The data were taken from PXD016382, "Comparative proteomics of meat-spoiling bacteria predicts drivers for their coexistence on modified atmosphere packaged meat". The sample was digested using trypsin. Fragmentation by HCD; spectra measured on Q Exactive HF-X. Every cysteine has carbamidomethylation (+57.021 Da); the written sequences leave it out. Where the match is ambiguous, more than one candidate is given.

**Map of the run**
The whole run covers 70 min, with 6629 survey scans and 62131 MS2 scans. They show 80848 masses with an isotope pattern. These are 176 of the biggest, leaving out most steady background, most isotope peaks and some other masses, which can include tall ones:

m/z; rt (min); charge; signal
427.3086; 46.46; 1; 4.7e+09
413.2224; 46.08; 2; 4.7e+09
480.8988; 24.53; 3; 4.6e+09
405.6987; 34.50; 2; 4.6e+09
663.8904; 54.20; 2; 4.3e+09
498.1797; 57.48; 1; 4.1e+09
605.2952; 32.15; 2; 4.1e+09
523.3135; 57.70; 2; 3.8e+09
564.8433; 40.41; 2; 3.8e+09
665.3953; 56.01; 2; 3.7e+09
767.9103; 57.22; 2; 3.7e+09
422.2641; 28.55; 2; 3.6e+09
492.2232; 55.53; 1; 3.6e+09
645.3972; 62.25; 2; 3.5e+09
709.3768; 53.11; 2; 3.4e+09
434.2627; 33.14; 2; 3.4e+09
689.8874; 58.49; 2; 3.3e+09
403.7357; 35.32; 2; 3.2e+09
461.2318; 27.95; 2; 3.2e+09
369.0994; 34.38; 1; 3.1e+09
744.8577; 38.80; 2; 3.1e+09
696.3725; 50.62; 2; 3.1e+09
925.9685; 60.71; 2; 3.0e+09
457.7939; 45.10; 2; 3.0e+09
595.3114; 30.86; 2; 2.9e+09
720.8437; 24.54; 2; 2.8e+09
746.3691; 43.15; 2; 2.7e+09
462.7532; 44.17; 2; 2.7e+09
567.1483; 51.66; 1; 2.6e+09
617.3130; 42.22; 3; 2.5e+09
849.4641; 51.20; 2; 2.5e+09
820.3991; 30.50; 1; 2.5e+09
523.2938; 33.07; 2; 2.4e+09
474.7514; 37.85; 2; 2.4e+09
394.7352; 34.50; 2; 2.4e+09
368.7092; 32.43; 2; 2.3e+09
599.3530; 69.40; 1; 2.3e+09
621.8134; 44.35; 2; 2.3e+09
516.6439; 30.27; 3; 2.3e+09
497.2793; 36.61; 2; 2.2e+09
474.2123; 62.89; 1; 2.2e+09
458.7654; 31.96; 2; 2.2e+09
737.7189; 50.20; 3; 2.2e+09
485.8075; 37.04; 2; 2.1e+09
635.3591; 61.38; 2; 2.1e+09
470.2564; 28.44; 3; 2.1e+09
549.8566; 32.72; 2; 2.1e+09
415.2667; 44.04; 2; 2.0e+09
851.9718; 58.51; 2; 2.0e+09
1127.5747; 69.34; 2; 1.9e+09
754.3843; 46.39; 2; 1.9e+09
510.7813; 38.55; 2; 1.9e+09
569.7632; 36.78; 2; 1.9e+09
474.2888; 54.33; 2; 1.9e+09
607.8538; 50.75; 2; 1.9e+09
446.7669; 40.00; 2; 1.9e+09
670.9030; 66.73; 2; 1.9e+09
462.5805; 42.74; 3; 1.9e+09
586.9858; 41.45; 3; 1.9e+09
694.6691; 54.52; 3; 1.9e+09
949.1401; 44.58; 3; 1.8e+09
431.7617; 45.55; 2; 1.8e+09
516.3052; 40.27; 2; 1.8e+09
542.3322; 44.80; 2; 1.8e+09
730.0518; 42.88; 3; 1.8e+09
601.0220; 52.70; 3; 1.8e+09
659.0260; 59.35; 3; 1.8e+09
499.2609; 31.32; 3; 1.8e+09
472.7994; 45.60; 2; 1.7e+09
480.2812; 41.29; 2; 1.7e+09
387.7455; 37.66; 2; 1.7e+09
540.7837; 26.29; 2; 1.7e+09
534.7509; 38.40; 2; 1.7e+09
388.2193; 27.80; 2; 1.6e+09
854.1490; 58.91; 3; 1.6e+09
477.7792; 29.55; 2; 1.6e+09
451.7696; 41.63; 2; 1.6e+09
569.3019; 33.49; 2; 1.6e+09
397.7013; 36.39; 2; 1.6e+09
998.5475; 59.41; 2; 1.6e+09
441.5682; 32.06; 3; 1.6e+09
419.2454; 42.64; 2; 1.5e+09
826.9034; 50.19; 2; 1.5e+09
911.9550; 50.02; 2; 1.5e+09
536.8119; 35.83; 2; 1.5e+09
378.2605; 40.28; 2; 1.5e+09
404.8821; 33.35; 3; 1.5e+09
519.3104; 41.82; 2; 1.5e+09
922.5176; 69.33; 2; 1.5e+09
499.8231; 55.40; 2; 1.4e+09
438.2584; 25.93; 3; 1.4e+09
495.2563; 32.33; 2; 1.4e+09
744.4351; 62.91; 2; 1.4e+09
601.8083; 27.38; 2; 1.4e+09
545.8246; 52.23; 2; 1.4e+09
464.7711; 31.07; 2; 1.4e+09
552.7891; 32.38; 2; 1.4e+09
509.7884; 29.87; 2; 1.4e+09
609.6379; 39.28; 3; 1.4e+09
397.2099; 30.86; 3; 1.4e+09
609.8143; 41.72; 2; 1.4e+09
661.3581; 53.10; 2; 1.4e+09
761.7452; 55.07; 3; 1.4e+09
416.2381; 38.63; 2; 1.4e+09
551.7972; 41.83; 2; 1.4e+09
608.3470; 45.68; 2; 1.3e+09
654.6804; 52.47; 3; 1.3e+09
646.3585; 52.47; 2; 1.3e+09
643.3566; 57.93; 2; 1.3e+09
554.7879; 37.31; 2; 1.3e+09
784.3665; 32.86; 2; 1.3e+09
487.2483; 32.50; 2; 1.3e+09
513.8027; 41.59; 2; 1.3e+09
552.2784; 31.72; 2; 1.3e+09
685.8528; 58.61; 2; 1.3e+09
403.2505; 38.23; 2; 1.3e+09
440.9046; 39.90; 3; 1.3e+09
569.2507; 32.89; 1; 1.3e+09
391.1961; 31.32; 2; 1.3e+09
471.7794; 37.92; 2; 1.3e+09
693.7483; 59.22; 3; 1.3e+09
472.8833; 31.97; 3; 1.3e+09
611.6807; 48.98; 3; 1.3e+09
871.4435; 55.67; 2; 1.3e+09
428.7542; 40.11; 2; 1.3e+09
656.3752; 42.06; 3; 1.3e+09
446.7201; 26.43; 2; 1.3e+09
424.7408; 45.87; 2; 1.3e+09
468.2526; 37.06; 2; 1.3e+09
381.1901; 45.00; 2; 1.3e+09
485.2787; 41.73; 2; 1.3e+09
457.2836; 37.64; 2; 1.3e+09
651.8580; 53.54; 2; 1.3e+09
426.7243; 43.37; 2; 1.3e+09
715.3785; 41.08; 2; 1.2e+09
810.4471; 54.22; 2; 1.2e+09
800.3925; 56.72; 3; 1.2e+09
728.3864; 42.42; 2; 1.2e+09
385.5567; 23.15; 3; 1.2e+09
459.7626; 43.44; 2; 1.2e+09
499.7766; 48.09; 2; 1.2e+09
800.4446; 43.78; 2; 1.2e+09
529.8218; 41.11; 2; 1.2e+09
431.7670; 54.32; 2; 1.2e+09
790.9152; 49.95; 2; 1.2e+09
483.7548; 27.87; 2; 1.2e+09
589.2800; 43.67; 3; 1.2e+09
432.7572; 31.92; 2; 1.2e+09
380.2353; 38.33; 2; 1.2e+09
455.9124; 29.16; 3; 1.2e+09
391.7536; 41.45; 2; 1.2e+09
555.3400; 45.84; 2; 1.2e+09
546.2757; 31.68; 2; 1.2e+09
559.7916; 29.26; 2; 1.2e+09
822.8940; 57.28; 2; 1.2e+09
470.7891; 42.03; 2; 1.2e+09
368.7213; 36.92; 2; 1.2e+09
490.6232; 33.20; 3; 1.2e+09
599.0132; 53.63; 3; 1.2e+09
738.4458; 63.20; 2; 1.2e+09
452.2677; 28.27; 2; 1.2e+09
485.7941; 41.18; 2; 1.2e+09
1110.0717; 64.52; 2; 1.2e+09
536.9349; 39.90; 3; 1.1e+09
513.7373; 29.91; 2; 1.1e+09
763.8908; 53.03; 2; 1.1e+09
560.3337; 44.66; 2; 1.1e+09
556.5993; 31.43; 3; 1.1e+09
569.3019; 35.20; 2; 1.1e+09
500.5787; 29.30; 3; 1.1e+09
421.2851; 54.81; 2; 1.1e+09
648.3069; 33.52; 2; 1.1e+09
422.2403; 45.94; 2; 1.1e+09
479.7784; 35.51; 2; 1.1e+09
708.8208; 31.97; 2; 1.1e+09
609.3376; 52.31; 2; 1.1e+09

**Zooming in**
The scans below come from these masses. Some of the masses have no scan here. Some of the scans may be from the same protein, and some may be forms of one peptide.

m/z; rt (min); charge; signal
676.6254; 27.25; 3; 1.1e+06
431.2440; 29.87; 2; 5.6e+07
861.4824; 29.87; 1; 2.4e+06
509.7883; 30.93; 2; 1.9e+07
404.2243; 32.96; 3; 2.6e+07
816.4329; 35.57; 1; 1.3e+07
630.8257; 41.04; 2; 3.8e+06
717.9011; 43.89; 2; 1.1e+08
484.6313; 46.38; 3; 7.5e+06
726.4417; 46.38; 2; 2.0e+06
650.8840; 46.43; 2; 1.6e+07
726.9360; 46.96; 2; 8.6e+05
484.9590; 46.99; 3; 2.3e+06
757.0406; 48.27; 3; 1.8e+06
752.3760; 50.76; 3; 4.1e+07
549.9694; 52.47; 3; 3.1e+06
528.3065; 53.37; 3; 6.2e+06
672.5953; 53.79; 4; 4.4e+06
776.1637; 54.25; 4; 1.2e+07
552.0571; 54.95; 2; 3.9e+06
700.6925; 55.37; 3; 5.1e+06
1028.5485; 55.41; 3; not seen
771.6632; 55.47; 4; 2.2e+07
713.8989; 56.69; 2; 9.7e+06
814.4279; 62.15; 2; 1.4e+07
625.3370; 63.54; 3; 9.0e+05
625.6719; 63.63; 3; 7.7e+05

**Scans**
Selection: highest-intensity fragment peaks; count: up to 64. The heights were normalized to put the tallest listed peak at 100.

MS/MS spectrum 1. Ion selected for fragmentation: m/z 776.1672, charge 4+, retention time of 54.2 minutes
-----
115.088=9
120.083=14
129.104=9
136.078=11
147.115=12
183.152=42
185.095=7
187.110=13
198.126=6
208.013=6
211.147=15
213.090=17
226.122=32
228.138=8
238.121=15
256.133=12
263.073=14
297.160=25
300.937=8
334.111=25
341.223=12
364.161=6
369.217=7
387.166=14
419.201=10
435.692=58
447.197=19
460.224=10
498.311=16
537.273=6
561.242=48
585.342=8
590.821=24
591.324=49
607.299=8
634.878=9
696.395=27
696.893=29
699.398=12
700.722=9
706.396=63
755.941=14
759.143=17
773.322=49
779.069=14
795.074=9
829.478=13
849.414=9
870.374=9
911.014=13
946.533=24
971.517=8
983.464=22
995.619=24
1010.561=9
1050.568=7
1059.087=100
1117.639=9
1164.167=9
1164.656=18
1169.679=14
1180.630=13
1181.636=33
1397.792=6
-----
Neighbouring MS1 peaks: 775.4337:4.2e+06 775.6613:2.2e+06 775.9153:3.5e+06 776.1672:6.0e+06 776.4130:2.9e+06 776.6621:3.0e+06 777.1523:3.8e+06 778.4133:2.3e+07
Top candidate: M[+15.9949]DAINPDPIPQAYFLEVSSPGAERPLKK via the M+2 peak (confidence 99%)
Protein: Ribosome maturation factor RimP (rimP, A0AAW9JNE5)
Explained peaks: 1059.087 (y19(2+)); 706.396 (y19(3+)); 773.322 (b7); 561.242 (b5); 183.152 (int. PI-28); 226.122 (int. PQ); 297.160 (int. PQA); 334.111 (b3); 946.533 (y17(2+)); 995.619 (y9); 983.464 (b9); 447.197 (b4); 213.090 (int. PD); 498.311 (y9(2+)); 211.147 (int. PI); 120.083 (F immonium); 263.073 (b2); 755.941 (y14(2+)); 1169.679 (y11); 187.110 (int. VS); 829.478 (y15(2+)); 911.014 (y16(2+)); 699.398 (y13(2+)); 147.115 (y1); 136.078 (Y immonium); 419.201 (a4); 460.224 (int. PQAY); 634.878 (y12(2+)); 1164.167 (y21(2+)); 129.104 (y1-18); 1010.561 (y18(2+)); 870.374 (b8); 607.299 (int. PQAYF); 585.342 (y11(2+)); 228.138 (int. IN); 1050.568 (y19-17(2+)); 185.095 (int. SP); 1397.792 (y13); 198.126 (int. PQ-28)

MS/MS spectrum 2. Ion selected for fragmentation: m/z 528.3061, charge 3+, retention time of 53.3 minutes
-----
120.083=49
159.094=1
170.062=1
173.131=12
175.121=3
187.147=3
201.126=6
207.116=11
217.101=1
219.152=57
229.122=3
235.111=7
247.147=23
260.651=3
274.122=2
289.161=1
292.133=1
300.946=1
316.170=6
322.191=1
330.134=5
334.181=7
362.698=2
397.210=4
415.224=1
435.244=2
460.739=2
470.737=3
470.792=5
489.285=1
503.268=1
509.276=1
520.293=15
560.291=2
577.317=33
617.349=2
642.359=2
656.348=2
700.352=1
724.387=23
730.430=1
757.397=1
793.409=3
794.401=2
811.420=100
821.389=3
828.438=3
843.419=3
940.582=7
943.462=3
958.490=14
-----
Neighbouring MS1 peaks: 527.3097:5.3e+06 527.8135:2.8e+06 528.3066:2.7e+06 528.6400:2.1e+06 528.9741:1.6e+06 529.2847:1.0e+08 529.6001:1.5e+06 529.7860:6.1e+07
Top candidate: SLVDDIPLIQGEKR (confidence 90%)
Protein: ABC-F family ATP-binding cassette domain-containing protein (RAK27_09130, A0AAW9JU80)
Explained peaks: 173.131 (a2); 201.126 (b2); 470.792 (y8(2+)); 397.210 (b4-18); 175.121 (y1); 617.349 (y5); 642.359 (y11(2+)); 730.430 (y6); 415.224 (b4); 489.285 (y4)
Likely also present: VFSFGPTFR, charge 2, m/z 529.28; its peaks: 247.147 (b2); 322.191 (y2); 334.181 (b3); 520.293 (y4); 577.317 (y5); 724.387 (y6); 811.420 (y7); 958.490 (y8)

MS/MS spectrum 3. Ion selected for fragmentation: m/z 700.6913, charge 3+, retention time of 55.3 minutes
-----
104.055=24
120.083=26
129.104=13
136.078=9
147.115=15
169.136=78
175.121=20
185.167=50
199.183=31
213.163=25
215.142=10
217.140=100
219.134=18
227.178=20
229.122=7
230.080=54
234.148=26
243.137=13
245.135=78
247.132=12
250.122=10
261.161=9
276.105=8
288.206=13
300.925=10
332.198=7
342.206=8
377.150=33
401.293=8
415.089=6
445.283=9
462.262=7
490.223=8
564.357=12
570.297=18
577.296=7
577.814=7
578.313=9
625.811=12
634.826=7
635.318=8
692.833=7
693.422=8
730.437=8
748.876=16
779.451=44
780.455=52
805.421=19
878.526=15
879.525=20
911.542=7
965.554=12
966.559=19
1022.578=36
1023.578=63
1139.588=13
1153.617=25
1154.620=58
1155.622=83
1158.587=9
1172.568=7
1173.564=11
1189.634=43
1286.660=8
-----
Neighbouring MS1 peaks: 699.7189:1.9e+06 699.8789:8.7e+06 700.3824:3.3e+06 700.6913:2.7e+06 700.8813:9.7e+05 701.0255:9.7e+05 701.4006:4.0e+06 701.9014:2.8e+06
Top candidate: DNFLILDEPTNHLDIDSK via the M+1 peak (confidence 99%)
Protein: ABC-F family ATP-binding cassette domain-containing protein (RAK27_09130, A0AAW9JU80)
Explained peaks: 230.080 (b2); 377.150 (b3); 120.083 (F immonium); 234.148 (y2); 805.421 (y14(2+)); 570.297 (y10(2+)); 748.876 (y13(2+)); 147.115 (y1); 129.104 (y1-18); 1139.588 (y10); 625.811 (y11-18(2+)); 1158.587 (b10); 634.826 (y11(2+)); 462.262 (y4); 577.296 (y5)

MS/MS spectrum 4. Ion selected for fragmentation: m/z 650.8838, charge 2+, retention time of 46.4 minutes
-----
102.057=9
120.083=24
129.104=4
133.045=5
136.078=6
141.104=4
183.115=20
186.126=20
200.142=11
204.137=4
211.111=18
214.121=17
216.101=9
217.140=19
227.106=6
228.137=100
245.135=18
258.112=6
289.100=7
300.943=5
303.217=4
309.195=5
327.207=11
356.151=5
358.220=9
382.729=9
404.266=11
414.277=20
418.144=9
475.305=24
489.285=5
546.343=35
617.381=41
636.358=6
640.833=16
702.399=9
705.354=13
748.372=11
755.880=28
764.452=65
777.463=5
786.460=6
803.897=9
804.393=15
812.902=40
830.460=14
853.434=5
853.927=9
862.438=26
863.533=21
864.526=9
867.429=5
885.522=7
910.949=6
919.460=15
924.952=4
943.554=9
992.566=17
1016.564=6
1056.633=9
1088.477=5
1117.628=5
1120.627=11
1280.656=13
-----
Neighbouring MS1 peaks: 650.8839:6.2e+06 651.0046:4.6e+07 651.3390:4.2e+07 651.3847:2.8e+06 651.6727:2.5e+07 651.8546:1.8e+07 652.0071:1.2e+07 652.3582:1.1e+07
Top candidate: MILLQTQQVAR (confidence 90%)
Protein: ABC-F family ATP-binding cassette domain-containing protein (RAK27_09130, A0AAW9JU80)
Explained peaks: 217.140 (a2); 245.135 (b2); 830.460 (y7); 702.399 (y6); 1056.633 (y9); 358.220 (b3); 943.554 (y8)
Likely also present: INVNTECQEVFAAATRK, charge 3, m/z 651.00; its peaks: 228.137 (b2); 303.217 (y2); 327.207 (b3); 404.266 (y3); 475.305 (y4); 546.343 (y5); 617.381 (y6); 764.452 (y7); 992.566 (y9); 1088.477 (b9); 1120.627 (y10); 1280.656 (y11)

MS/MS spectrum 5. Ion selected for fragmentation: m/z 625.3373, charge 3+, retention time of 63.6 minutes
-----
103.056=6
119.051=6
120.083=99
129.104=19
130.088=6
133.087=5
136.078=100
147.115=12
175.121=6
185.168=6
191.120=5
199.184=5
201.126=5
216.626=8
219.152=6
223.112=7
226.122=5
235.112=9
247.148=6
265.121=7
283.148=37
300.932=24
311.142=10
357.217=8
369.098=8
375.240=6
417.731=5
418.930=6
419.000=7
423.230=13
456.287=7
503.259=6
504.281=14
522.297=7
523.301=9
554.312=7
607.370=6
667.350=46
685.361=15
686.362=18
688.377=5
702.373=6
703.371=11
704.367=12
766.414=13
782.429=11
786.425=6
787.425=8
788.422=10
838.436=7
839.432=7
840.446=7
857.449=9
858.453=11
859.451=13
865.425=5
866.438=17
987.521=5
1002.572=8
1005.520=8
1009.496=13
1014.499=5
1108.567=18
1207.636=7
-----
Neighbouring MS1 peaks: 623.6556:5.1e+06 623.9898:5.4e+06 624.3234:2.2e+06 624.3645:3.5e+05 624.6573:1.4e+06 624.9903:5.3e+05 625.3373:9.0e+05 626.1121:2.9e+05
Top candidate: YFLDKVVNEVYELSR (confidence 99%)
Protein: ABC-F family ATP-binding cassette domain-containing protein (RAK27_09130, A0AAW9JU80)
Explained peaks: 136.078 (Y immonium); 120.083 (F immonium); 667.350 (b5); 283.148 (a2); 1108.567 (b9); 504.281 (y4); 766.414 (b6); 1009.496 (y8); 782.429 (y13(2+)); 311.142 (b2); 357.217 (int. LDK); 456.287 (int. LDKV); 1207.636 (b10); 175.121 (y1); 375.240 (y3); 201.126 (int. LS)

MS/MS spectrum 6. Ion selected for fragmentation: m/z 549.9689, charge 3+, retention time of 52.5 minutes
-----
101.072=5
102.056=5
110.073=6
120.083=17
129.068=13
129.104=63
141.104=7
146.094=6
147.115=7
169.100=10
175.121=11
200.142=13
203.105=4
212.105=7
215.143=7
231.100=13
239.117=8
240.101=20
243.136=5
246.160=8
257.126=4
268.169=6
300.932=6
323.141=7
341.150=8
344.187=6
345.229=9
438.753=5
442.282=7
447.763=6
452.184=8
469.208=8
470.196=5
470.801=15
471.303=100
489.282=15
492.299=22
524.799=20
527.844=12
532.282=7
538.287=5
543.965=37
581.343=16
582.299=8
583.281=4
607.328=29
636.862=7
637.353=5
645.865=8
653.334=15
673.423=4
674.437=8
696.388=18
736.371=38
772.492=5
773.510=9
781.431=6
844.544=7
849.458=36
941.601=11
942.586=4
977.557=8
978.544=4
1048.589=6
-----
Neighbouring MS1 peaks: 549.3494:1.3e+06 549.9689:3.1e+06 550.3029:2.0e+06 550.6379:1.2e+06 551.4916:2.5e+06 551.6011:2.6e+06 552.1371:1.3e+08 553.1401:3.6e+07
Top candidate: QQTEIAKLEDFVAR (confidence 99%)
Protein: ABC-F family ATP-binding cassette domain-containing protein (RAK27_09130, A0AAW9JU80)
Explained peaks: 736.371 (y6); 543.965 (precursor-18(3+)); 849.458 (y7); 607.328 (y5); 492.299 (y4); 240.101 (b2-17); 524.799 (y9(2+)); 696.388 (y12(2+)); 120.083 (F immonium); 581.343 (y10(2+)); 653.334 (b6-18); 489.282 (y8(2+)); 231.100 (int. TE); 200.142 (int. AK); 175.121 (y1); 345.229 (y3); 341.150 (b3-17); 469.208 (b4-18); 246.160 (y2); 582.299 (b5-18); 645.865 (y11(2+)); 239.117 (b2-18); 977.557 (y8); 636.862 (y11-18(2+)); 215.143 (int. EI-28); 781.431 (b7-18); 1048.589 (y9); 344.187 (int. TEI); 447.763 (b8-18(2+)); 470.196 (b4-17); 637.353 (y11-17(2+)); 102.056 (E immonium); 101.072 (a1); 243.136 (int. EI); 203.105 (int. TE-28); 257.126 (b2); 583.281 (b5-17)

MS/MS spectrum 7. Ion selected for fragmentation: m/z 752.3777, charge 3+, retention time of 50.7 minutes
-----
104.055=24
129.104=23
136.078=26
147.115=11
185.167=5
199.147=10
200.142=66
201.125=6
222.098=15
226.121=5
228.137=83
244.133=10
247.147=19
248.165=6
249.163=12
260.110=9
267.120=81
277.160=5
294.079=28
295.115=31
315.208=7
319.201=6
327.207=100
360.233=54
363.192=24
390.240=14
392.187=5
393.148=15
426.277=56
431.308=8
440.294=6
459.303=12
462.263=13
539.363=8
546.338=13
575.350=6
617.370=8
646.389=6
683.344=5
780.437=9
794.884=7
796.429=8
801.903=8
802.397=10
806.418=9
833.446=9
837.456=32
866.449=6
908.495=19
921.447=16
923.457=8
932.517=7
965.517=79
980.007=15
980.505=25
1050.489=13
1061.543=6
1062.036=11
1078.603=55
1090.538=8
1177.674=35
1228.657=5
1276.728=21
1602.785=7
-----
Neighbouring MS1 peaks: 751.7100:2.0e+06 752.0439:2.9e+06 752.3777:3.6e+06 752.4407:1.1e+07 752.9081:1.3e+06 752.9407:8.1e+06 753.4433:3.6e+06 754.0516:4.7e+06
Top candidate: MYIDKPGGIDIEDCALVSEK via the M+2 peak (confidence 99%)
Protein: Ribosome maturation factor RimP (rimP, A0AAW9JNE5)
Explained peaks: 228.137 (int. GGI); 267.120 (a2); 295.115 (b2); 136.078 (Y immonium); 980.505 (y18(2+)+i); 363.192 (y3); 104.055 (M immonium); 129.104 (y1-18); 921.447 (y8); 980.007 (y18(2+)); 1050.489 (y9); 462.263 (y4); 147.115 (y1); 1062.036 (y19(2+)+i); 802.397 (y15(2+)+i); 806.418 (y7); 1090.538 (b10); 923.457 (y17(2+)); 801.903 (y15(2+)); 1602.785 (y15); 1061.543 (y19(2+)); 575.350 (y5); 646.389 (y6); 392.187 (int. YID)

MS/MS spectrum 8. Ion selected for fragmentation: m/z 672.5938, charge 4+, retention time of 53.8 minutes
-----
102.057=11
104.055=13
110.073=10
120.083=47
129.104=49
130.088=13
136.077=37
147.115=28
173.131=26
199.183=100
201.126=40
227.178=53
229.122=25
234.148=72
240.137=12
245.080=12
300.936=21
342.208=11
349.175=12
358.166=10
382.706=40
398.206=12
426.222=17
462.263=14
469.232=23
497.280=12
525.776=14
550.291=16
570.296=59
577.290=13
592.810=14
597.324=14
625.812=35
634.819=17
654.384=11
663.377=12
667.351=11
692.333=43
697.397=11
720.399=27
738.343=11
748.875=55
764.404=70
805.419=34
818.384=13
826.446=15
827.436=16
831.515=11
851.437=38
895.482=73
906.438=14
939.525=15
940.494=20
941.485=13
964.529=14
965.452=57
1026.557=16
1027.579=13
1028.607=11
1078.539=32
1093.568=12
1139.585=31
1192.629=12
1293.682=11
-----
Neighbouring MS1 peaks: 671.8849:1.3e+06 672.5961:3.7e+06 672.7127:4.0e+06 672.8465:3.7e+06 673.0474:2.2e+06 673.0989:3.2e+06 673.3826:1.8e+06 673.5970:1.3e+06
Top candidate: LSMEKDNFLILDEPTNHLDIDSK (confidence 99%)
Protein: ABC-F family ATP-binding cassette domain-containing protein (RAK27_09130, A0AAW9JU80)
Explained peaks: 199.183 (int. LI-28); 234.148 (y2); 570.296 (y10(2+)); 965.452 (b8); 748.875 (y13(2+)); 227.178 (int. LI); 129.104 (y1-18); 120.083 (F immonium); 692.333 (y12(2+)); 201.126 (b2); 625.812 (y11-18(2+)); 805.419 (y14(2+)); 1078.539 (b9); 1139.585 (y10); 147.115 (y1); 173.131 (a2); 229.122 (int. LD); 634.819 (y11(2+)); 827.436 (y7); 462.263 (y4); 130.088 (y1-17); 104.055 (M immonium); 577.290 (y5); 818.384 (b7); 941.485 (y8); 349.175 (y3); 245.080 (int. DE); 102.057 (E immonium); 342.208 (int. ILD); 110.073 (H immonium); 358.166 (int. LDE)

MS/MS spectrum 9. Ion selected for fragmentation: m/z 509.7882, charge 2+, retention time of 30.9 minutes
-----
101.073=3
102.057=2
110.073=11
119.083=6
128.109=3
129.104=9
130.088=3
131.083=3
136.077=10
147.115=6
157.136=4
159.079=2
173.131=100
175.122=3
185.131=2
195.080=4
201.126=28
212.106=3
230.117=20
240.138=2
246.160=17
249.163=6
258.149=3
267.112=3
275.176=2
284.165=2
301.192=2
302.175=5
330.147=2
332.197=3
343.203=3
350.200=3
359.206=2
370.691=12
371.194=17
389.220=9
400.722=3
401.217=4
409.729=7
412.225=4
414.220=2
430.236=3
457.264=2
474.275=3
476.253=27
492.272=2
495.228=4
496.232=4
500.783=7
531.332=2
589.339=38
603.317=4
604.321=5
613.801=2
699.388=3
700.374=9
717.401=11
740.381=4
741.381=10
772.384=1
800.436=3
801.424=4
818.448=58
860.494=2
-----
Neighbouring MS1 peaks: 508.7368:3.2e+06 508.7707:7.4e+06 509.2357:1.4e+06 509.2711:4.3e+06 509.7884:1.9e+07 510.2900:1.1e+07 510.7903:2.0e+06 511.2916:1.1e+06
Top candidate: SITQLSGGQK (confidence 99%)
Protein: ABC-F family ATP-binding cassette domain-containing protein (RAK27_09130, A0AAW9JU80)
Explained peaks: 173.131 (a2); 818.448 (y8); 589.339 (y6); 201.126 (b2); 476.253 (y5); 230.117 (y5-17(2+)); 717.401 (y7); 389.220 (y4); 700.374 (y7-17); 129.104 (y1-18); 409.729 (y8(2+)); 500.783 (precursor-18(2+)); 147.115 (y1); 302.175 (b3); 412.225 (b4-18); 401.217 (y8-17(2+)); 801.424 (y8-17); 332.197 (y3); 343.203 (int. ITQ); 800.436 (y8-18); 699.388 (y7-18); 101.073 (Q immonium); 400.722 (y8-18(2+)); 130.088 (y1-17); 350.200 (y7-18(2+)); 430.236 (b4); 258.149 (y2-17); 284.165 (b3-18); 359.206 (y7(2+)); 457.264 (y9-18(2+)); 330.147 (int. SGGQ); 275.176 (y2)

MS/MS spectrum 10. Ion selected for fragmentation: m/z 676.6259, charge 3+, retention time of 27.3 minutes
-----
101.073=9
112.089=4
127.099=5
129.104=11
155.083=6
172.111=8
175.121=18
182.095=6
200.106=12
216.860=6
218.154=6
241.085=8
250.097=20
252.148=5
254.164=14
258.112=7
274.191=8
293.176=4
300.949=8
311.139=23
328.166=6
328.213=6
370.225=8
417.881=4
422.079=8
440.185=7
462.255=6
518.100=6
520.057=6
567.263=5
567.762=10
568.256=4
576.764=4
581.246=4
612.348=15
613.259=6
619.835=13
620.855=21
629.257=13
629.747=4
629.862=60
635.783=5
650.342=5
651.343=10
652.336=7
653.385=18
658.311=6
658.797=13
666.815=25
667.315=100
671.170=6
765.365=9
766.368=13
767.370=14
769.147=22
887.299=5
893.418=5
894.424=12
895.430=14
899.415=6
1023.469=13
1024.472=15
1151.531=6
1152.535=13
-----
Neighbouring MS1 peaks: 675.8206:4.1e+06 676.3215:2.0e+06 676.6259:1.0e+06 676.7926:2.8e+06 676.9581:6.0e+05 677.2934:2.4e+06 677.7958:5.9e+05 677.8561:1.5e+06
Top candidate: unidentified

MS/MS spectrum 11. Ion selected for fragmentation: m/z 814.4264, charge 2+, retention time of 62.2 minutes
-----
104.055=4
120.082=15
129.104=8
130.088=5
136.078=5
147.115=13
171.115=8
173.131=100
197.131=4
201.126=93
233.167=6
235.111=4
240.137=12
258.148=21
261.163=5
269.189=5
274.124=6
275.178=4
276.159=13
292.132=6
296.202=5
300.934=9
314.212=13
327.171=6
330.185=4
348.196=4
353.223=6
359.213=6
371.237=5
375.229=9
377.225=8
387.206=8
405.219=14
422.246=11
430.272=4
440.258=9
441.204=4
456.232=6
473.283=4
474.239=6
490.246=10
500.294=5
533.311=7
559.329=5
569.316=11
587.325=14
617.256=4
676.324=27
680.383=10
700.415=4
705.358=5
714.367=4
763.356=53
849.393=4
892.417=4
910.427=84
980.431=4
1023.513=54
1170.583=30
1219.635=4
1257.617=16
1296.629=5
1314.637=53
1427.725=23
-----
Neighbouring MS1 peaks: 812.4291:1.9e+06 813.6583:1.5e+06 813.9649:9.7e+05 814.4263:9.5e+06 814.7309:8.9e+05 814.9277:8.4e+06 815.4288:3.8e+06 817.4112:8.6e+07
Top candidate: SILGSFLFSGEDVEK (confidence 99%)
Protein: ABC-F family ATP-binding cassette domain-containing protein (RAK27_09130, A0AAW9JU80)
Explained peaks: 173.131 (a2); 201.126 (b2); 910.427 (y8); 1023.513 (y9); 763.356 (y7); 1314.637 (y12); 1170.583 (y10); 676.324 (y6); 1427.725 (y13); 258.148 (y2-18); 1257.617 (y11); 120.082 (F immonium); 587.325 (b6-18); 405.219 (int. LGSF); 147.115 (y1); 314.212 (b3); 276.159 (y2); 375.229 (y3); 440.258 (b5-18); 171.115 (int. LG); 129.104 (y1-18); 274.124 (int. GSF-18); 292.132 (int. GSF); 233.167 (int. FL-28); 353.223 (b4-18); 296.202 (b3-18); 1296.629 (y12-18); 130.088 (y1-17); 705.358 (y13-18(2+)); 371.237 (b4); 261.163 (int. FL); 348.196 (int. SFL); 235.111 (int. SF); 714.367 (y13(2+)); 700.415 (b7-18); 330.185 (int. SFL-18); 892.417 (y8-18)

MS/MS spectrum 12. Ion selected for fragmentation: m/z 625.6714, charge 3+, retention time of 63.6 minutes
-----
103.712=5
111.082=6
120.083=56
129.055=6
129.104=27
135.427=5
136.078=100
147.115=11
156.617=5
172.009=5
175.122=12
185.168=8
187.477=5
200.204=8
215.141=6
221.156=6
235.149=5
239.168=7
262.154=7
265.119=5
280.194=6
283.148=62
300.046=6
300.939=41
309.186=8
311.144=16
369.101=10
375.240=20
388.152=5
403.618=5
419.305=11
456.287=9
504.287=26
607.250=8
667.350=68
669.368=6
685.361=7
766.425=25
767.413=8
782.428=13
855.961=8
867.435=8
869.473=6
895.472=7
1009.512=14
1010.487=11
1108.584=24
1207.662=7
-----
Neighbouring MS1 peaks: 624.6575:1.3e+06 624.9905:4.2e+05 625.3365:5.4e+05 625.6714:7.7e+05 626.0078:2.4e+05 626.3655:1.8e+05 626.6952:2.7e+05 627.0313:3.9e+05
Top candidate: YFLDKVVNEVYELSR via the M+1 peak (confidence 99%)
Protein: ABC-F family ATP-binding cassette domain-containing protein (RAK27_09130, A0AAW9JU80)
Explained peaks: 136.078 (Y immonium); 667.350 (b5); 283.148 (a2); 120.083 (F immonium); 504.287 (y4); 766.425 (b6); 1108.584 (b9); 375.240 (y3); 311.144 (b2); 1009.512 (y8); 782.428 (y13(2+)); 175.122 (y1); 456.287 (int. LDKV); 855.961 (y14(2+)); 895.472 (y7); 1207.662 (b10); 262.154 (y2)

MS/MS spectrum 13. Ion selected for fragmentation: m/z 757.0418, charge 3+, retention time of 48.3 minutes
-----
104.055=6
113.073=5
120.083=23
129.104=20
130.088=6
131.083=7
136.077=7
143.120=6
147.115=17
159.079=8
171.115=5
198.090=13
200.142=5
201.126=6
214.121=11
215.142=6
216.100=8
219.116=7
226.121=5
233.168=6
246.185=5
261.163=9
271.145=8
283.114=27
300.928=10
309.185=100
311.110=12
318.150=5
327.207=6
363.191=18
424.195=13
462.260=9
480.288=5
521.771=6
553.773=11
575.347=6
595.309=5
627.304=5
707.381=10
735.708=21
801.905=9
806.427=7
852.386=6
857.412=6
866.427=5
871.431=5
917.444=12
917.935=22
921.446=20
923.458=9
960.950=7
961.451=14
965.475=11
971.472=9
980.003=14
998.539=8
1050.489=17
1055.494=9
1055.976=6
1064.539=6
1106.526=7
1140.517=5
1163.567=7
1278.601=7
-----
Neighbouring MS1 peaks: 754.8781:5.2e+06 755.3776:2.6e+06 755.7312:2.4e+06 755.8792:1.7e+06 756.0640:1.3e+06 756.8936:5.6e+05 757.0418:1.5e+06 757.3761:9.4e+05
Top candidate: M[+15.9949]YIDKPGGIDIEDCALVSEK (confidence 99%)
Protein: Ribosome maturation factor RimP (rimP, A0AAW9JNE5)
Explained peaks: 283.114 (a2); 735.708 (precursor-64(3+)); 921.446 (y8); 129.104 (y1-18); 363.191 (y3); 1050.489 (y9); 147.115 (y1); 980.003 (y18(2+)); 424.195 (b3); 311.110 (b2); 553.773 (b10(2+)); 801.905 (y15(2+)); 462.260 (y4); 923.458 (y17(2+)); 136.077 (Y immonium); 1163.567 (y10); 1106.526 (b10); 1278.601 (y11); 104.055 (M immonium); 130.088 (y1-17); 575.347 (y5)

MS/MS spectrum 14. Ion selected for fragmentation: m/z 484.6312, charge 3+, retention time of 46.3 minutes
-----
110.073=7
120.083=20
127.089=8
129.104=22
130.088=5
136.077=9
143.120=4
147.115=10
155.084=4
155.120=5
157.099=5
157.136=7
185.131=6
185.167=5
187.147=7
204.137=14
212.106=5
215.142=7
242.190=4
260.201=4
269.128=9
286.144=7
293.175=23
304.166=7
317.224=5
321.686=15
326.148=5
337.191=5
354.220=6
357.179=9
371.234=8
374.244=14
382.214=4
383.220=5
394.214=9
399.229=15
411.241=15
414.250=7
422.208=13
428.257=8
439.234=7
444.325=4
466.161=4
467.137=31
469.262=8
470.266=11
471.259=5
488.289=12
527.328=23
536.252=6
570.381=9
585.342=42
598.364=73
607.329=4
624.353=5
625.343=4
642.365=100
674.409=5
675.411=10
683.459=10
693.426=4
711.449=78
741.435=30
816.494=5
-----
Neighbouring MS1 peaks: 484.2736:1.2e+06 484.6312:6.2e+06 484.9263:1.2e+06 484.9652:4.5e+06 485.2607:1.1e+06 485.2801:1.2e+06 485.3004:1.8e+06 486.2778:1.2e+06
Top candidate: KLDAVALVGPNGIGK (confidence 99%)
Protein: ABC-F family ATP-binding cassette domain-containing protein (RAK27_09130, A0AAW9JU80)
Explained peaks: 642.365 (y7); 711.449 (b7); 598.364 (b6); 585.342 (y6); 741.435 (y8); 293.175 (y6(2+)); 527.328 (b5); 129.104 (y1-18); 321.686 (y7(2+)); 399.229 (int. LDAV); 204.137 (y2); 374.244 (y4); 488.289 (y5); 147.115 (y1); 269.128 (int. GPN); 357.179 (int. DAVA); 127.089 (int. GP-28); 428.257 (b4); 286.144 (int. DAV); 157.136 (int. AL-28); 439.234 (int. PNGIG); 185.131 (int. AL); 130.088 (y1-17); 212.106 (int. PN); 326.148 (int. GPNG); 317.224 (y3); 471.259 (y5-17); 157.099 (int. VG); 155.084 (int. GP); 242.190 (b2); 382.214 (int. PNGI); 625.343 (y7-17)

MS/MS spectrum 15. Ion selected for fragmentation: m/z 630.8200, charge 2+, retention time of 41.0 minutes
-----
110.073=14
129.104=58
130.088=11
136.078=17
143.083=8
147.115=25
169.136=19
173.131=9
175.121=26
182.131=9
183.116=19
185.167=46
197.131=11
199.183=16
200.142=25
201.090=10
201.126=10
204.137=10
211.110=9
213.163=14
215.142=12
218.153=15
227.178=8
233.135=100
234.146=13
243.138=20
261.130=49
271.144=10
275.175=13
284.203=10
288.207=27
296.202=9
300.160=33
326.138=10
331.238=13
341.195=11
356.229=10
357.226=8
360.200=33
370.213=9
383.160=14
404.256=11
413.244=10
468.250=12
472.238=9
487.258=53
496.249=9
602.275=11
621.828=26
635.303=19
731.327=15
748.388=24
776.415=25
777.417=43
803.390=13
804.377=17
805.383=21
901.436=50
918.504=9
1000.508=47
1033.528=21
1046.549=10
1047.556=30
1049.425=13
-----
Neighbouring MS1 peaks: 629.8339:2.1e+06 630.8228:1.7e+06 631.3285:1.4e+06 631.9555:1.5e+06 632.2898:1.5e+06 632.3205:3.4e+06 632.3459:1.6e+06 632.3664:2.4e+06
Top candidate: M[+15.9949]IVGLEDPDAGK (confidence 99%)
Protein: ABC-F family ATP-binding cassette domain-containing protein (RAK27_09130, A0AAW9JU80)
Explained peaks: 233.135 (a2); 129.104 (y1-18); 487.258 (y5); 901.436 (y9); 261.130 (b2); 1000.508 (y10); 360.200 (b3); 300.160 (int. GLE); 147.115 (y1); 731.327 (y7); 275.175 (y3); 130.088 (y1-17); 197.131 (b2-64); 204.137 (y2); 296.202 (b3-64)
Likely also present: QVDGIIYMGHK, charge 2, m/z 630.83; its peaks: 341.195 (y3); 472.238 (y4); 635.303 (y5); 748.388 (y6); 918.504 (y8); 1033.528 (y9)

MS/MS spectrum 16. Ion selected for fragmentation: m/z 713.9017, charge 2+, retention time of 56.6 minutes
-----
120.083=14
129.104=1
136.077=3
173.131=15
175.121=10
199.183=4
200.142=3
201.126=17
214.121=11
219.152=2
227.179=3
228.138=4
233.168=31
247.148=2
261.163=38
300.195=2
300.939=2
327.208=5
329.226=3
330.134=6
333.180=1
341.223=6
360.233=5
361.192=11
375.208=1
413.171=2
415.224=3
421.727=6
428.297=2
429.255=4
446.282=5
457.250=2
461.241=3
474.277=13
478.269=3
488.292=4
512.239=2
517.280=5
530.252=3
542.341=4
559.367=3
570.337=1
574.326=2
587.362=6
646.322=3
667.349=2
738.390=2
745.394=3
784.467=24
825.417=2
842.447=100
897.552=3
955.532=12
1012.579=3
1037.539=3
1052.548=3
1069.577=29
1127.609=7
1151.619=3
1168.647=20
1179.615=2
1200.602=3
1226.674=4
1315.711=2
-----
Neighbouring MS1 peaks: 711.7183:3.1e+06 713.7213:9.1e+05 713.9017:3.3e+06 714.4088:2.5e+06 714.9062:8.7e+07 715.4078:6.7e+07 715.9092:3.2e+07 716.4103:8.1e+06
Compared with scan 2, this peptide measures about 156.11 Da lighter. Shared peaks include that scan's b2 and b4. Moved by the same mass: that scan's y4 to 333.180 (y3 here), y5 to 461.241 (y4 here), y6 to 574.326 (y5 here).
Top candidate: SLVDDIPLIQGEK (confidence 99%)
Protein: ABC-F family ATP-binding cassette domain-containing protein (RAK27_09130, A0AAW9JU80)
Explained peaks: 784.467 (y7); 201.126 (b2); 173.131 (a2); 1127.609 (y10); 1226.674 (y11); 461.241 (y4); 897.552 (y8); 530.252 (b5); 415.224 (b4); 1012.579 (y9); 300.195 (b3); 512.239 (b5-18); 574.326 (y5); 129.104 (y1-18); 333.180 (y3)

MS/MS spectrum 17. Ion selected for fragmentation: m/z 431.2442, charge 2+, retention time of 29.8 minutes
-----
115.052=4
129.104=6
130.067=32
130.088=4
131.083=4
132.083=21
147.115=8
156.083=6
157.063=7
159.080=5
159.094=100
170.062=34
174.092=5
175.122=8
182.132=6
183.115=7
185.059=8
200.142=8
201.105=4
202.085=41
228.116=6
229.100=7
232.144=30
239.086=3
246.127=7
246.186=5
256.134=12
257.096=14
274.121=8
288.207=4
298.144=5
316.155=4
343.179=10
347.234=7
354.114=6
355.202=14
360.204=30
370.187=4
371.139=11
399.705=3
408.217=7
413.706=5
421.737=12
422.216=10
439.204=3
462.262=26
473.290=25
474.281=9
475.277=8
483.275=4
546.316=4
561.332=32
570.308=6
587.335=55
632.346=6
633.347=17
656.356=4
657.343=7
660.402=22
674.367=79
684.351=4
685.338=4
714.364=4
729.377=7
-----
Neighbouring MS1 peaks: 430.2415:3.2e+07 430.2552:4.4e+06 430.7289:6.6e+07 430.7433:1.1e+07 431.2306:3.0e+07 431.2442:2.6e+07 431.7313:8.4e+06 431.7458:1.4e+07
Top candidate: SNVVDTVK (confidence 99%)
Protein: Ribosome maturation factor RimP (rimP, A0AAW9JNE5)
Explained peaks: 202.085 (b2); 561.332 (y5); 462.262 (y4); 660.402 (y6); 147.115 (y1); 185.059 (b2-17); 347.234 (y3); 129.104 (y1-18); 174.092 (a2); 246.186 (y2); 130.088 (y1-17)
Likely also present: WSNIQGR, charge 2, m/z 430.73; its peaks: 175.122 (y1); 232.144 (y2); 274.121 (b2); 360.204 (y3); 473.290 (y4); 587.335 (y5); 674.367 (y6)

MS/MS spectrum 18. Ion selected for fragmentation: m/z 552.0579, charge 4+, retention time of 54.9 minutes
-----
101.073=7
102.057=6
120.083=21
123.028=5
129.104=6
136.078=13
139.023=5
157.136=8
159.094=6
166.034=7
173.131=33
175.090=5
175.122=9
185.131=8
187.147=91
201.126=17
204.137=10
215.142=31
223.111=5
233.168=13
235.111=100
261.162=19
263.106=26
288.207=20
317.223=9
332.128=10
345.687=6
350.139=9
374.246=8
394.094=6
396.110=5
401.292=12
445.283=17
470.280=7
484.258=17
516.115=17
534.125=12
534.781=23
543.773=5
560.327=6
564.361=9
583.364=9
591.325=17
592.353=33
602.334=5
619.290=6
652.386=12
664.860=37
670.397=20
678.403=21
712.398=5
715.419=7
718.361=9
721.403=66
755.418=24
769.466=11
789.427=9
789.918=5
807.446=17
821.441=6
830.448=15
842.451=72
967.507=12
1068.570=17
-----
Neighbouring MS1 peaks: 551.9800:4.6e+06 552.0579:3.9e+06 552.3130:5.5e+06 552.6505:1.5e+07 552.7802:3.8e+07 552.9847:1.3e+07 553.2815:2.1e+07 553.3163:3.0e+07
Top candidate: no reliable match

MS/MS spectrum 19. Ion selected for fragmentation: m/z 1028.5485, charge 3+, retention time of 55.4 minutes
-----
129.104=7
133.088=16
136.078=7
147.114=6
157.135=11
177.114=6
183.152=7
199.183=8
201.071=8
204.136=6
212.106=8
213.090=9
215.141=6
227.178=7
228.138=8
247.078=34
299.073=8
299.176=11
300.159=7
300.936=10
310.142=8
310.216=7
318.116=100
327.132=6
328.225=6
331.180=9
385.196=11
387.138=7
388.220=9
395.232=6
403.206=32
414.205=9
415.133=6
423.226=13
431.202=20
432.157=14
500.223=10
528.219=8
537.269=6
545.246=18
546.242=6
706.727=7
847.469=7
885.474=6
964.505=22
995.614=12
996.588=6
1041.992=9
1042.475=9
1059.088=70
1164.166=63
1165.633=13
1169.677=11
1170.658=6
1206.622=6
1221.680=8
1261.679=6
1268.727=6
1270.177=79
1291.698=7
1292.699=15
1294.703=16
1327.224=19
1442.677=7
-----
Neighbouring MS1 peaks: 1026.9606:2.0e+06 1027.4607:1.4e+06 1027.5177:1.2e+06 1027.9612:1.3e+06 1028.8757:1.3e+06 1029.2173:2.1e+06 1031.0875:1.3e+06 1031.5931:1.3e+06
Top candidate: MDAINPDPIPQAYFLEVSSPGAERPLKK (confidence 90%)
Protein: Ribosome maturation factor RimP (rimP, A0AAW9JNE5)
Explained peaks: 318.116 (b3); 1059.088 (y19(2+)); 1164.166 (y21(2+)); 247.078 (b2); 403.206 (a4); 431.202 (b4); 1327.224 (y24(2+)); 545.246 (b5); 423.226 (int. PDPI); 995.614 (y9); 299.176 (int. AIN); 1169.677 (y11); 414.205 (int. DAIN); 213.090 (int. PD); 1221.680 (y22(2+)); 212.106 (int. NP); 528.219 (b5-17); 228.138 (int. IN); 310.142 (int. PDP); 129.104 (y1-18); 300.159 (int. DAI); 136.078 (Y immonium); 327.132 (int. NPD); 147.114 (y1); 1261.679 (y23-17(2+))

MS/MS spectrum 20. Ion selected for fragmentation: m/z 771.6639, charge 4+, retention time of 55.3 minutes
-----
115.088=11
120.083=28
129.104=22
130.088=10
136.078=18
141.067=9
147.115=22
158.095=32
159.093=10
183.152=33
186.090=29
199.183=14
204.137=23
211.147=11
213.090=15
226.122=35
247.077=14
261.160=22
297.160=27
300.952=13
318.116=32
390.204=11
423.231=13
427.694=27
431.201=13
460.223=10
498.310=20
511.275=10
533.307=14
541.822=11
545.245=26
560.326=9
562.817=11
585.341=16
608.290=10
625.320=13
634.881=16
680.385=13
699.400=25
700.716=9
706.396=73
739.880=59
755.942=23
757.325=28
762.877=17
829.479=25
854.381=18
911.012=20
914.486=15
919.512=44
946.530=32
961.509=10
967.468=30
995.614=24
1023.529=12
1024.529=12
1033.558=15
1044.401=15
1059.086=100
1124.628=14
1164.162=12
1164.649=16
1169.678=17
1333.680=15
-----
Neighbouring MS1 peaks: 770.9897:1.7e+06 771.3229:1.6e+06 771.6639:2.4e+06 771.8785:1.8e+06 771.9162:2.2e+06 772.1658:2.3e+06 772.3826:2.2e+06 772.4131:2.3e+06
Same neutral mass as scan 19, at another charge and at about the same time. Shared peaks include that scan's b3, b4, b5, y1, y9, y11, y19(2+) and y21(2+).
Top candidate: MDAINPDPIPQAYFLEVSSPGAERPLKK (confidence 99%)
Protein: Ribosome maturation factor RimP (rimP, A0AAW9JNE5)
Explained peaks: 1059.086 (y19(2+)); 706.396 (y19(3+)); 226.122 (int. PQ); 183.152 (int. PI-28); 946.530 (y17(2+)); 318.116 (b3); 967.468 (b9); 120.083 (F immonium); 757.325 (b7); 297.160 (int. PQA); 545.245 (b5); 699.400 (y13(2+)); 829.479 (y15(2+)); 995.614 (y9); 755.942 (y14(2+)); 147.115 (y1); 129.104 (y1-18); 911.012 (y16(2+)); 498.310 (y9(2+)); 136.078 (Y immonium); 854.381 (b8); 1169.678 (y11); 585.341 (y11(2+)); 634.881 (y12(2+)); 213.090 (int. PD); 533.307 (y10-17(2+)); 247.077 (b2); 423.231 (int. PDPI); 431.201 (b4); 1164.162 (y21(2+)); 211.147 (int. PI); 541.822 (y10(2+)); 460.223 (int. PQAY); 130.088 (y1-17)

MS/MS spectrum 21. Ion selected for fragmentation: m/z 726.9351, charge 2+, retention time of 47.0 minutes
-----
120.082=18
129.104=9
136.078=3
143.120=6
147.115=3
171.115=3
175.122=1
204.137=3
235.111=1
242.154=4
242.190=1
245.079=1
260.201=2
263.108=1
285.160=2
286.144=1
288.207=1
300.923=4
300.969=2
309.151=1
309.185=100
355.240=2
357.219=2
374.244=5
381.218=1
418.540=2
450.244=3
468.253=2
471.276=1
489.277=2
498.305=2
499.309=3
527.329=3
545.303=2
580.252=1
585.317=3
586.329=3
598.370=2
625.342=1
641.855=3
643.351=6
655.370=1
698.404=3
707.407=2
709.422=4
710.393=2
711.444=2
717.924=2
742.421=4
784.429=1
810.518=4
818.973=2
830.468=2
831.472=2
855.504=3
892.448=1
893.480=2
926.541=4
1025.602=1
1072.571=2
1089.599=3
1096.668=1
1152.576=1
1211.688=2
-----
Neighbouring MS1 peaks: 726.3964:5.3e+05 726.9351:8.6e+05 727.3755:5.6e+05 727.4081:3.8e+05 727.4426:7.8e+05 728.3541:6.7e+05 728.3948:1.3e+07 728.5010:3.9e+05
Compared with scan 14, this peptide measures about 0.98 Da heavier. The peaks in common include scan 14's b2, b5, b6, b7, y1, y2 and y4. Moved by the same mass: scan 14's y5 to 489.277, y6 to 586.329, y7 to 643.351, y8 to 742.421.
Top candidate: KLDAVALVGPN[+0.9840]GIGK (confidence 98%)
Protein: ABC-F family ATP-binding cassette domain-containing protein (RAK27_09130, A0AAW9JU80)
Explained peaks: 129.104 (y1-18); 643.351 (y7); 374.244 (y4); 926.541 (y10); 810.518 (b8); 742.421 (y8); 204.137 (y2); 527.329 (b5); 586.329 (y6); 147.115 (y1); 855.504 (y9); 1211.688 (y13); 598.370 (b6); 489.277 (y5); 717.924 (precursor-18(2+)); 711.444 (b7); 357.219 (b3); 1096.668 (y12); 242.190 (b2); 1025.602 (y11)

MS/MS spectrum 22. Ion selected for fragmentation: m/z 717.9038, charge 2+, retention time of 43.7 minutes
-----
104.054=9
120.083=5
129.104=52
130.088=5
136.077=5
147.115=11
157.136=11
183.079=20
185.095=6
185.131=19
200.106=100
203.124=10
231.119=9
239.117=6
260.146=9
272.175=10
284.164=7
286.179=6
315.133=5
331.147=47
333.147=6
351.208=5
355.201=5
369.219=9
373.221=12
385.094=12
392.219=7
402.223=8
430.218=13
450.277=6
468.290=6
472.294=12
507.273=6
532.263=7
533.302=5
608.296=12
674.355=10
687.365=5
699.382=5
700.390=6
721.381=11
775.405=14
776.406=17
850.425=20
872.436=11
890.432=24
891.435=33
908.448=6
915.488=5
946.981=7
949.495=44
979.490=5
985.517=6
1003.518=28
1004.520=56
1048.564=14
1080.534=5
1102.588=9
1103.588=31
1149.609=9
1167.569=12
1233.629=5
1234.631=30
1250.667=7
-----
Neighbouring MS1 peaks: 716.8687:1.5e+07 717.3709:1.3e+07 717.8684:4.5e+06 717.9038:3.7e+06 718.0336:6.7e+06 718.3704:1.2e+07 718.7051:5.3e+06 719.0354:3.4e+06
Top candidate: IATTVVELSETGSK (confidence 90%)
Protein: ABC-F family ATP-binding cassette domain-containing protein (RAK27_09130, A0AAW9JU80)
Explained peaks: 129.104 (y1-18); 949.495 (y9); 850.425 (y8); 185.131 (b2); 1048.564 (y10); 608.296 (y6); 157.136 (a2); 721.381 (y7); 147.115 (y1); 369.219 (b4-18); 1149.609 (y11); 1250.667 (y12); 392.219 (y4); 468.290 (b5-18); 286.179 (b3); 1233.629 (y12-17); 130.088 (y1-17)
Likely also present: MKANELNALSTAEM[+15.9949]VEKEK, charge 3, m/z 718.04; its peaks: 260.146 (b2); 533.302 (y4); 872.436 (b8); 908.448 (y7); 979.490 (y8); 1080.534 (y9); 1167.569 (y10)

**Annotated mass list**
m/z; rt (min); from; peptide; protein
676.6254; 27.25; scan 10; unlabelled; -
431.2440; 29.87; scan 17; SNVVDTVK; rimP
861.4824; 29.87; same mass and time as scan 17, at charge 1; SNVVDTVK; rimP
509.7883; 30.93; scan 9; SITQLSGGQK; ABC-F family ATP-binding cassette domain-containing protein (A0AAW9JU80)
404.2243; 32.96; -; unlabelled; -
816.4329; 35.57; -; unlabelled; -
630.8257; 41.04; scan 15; M[+15.9949]IVGLEDPDAGK; ABC-F family ATP-binding cassette domain-containing protein (A0AAW9JU80)
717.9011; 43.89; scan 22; IATTVVELSETGSK; ABC-F family ATP-binding cassette domain-containing protein (A0AAW9JU80)
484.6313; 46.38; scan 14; KLDAVALVGPNGIGK; ABC-F family ATP-binding cassette domain-containing protein (A0AAW9JU80)
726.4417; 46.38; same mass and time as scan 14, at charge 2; KLDAVALVGPNGIGK; ABC-F family ATP-binding cassette domain-containing protein (A0AAW9JU80)
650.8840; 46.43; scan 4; MILLQTQQVAR; ABC-F family ATP-binding cassette domain-containing protein (A0AAW9JU80)
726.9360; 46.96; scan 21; KLDAVALVGPN[+0.9840]GIGK; ABC-F family ATP-binding cassette domain-containing protein (A0AAW9JU80)
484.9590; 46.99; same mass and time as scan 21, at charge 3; KLDAVALVGPN[+0.9840]GIGK; ABC-F family ATP-binding cassette domain-containing protein (A0AAW9JU80)
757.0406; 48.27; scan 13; M[+15.9949]YIDKPGGIDIEDCALVSEK; rimP
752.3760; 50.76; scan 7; MYIDKPGGIDIEDCALVSEK via the M+2 peak; rimP
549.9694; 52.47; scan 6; QQTEIAKLEDFVAR; ABC-F family ATP-binding cassette domain-containing protein (A0AAW9JU80)
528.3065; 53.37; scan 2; SLVDDIPLIQGEKR; ABC-F family ATP-binding cassette domain-containing protein (A0AAW9JU80)
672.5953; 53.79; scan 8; LSMEKDNFLILDEPTNHLDIDSK; ABC-F family ATP-binding cassette domain-containing protein (A0AAW9JU80)
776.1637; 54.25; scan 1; M[+15.9949]DAINPDPIPQAYFLEVSSPGAERPLKK via the M+2 peak; rimP
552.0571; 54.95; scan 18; unlabelled; -
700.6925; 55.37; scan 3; DNFLILDEPTNHLDIDSK via the M+1 peak; ABC-F family ATP-binding cassette domain-containing protein (A0AAW9JU80)
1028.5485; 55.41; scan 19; MDAINPDPIPQAYFLEVSSPGAERPLKK; rimP
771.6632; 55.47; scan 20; MDAINPDPIPQAYFLEVSSPGAERPLKK; rimP
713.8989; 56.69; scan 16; SLVDDIPLIQGEK; ABC-F family ATP-binding cassette domain-containing protein (A0AAW9JU80)
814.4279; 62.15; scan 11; SILGSFLFSGEDVEK; ABC-F family ATP-binding cassette domain-containing protein (A0AAW9JU80)
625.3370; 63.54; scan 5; YFLDKVVNEVYELSR; ABC-F family ATP-binding cassette domain-containing protein (A0AAW9JU80)
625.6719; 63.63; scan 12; YFLDKVVNEVYELSR via the M+1 peak; ABC-F family ATP-binding cassette domain-containing protein (A0AAW9JU80)

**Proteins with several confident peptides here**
- Scans 1, 7, 13, 17, 19 and 20: 3 peptides of Ribosome maturation factor RimP (rimP, A0AAW9JNE5). These scans cover residues 2-9, 39-58 and 63-90 of its 157 residues.
- Scans 2, 3, 4, 5, 6, 8, 9, 11, 12, 14, 15, 16, 21 and 22: 12 peptides of ABC-F family ATP-binding cassette domain-containing protein (RAK27_09130, A0AAW9JU80). These scans cover residues 1-11, 48-59, 163-172, 224-238, 269-282, 355-369, 375-388, 429-443, 461-483 and 510-523 of its 654 residues.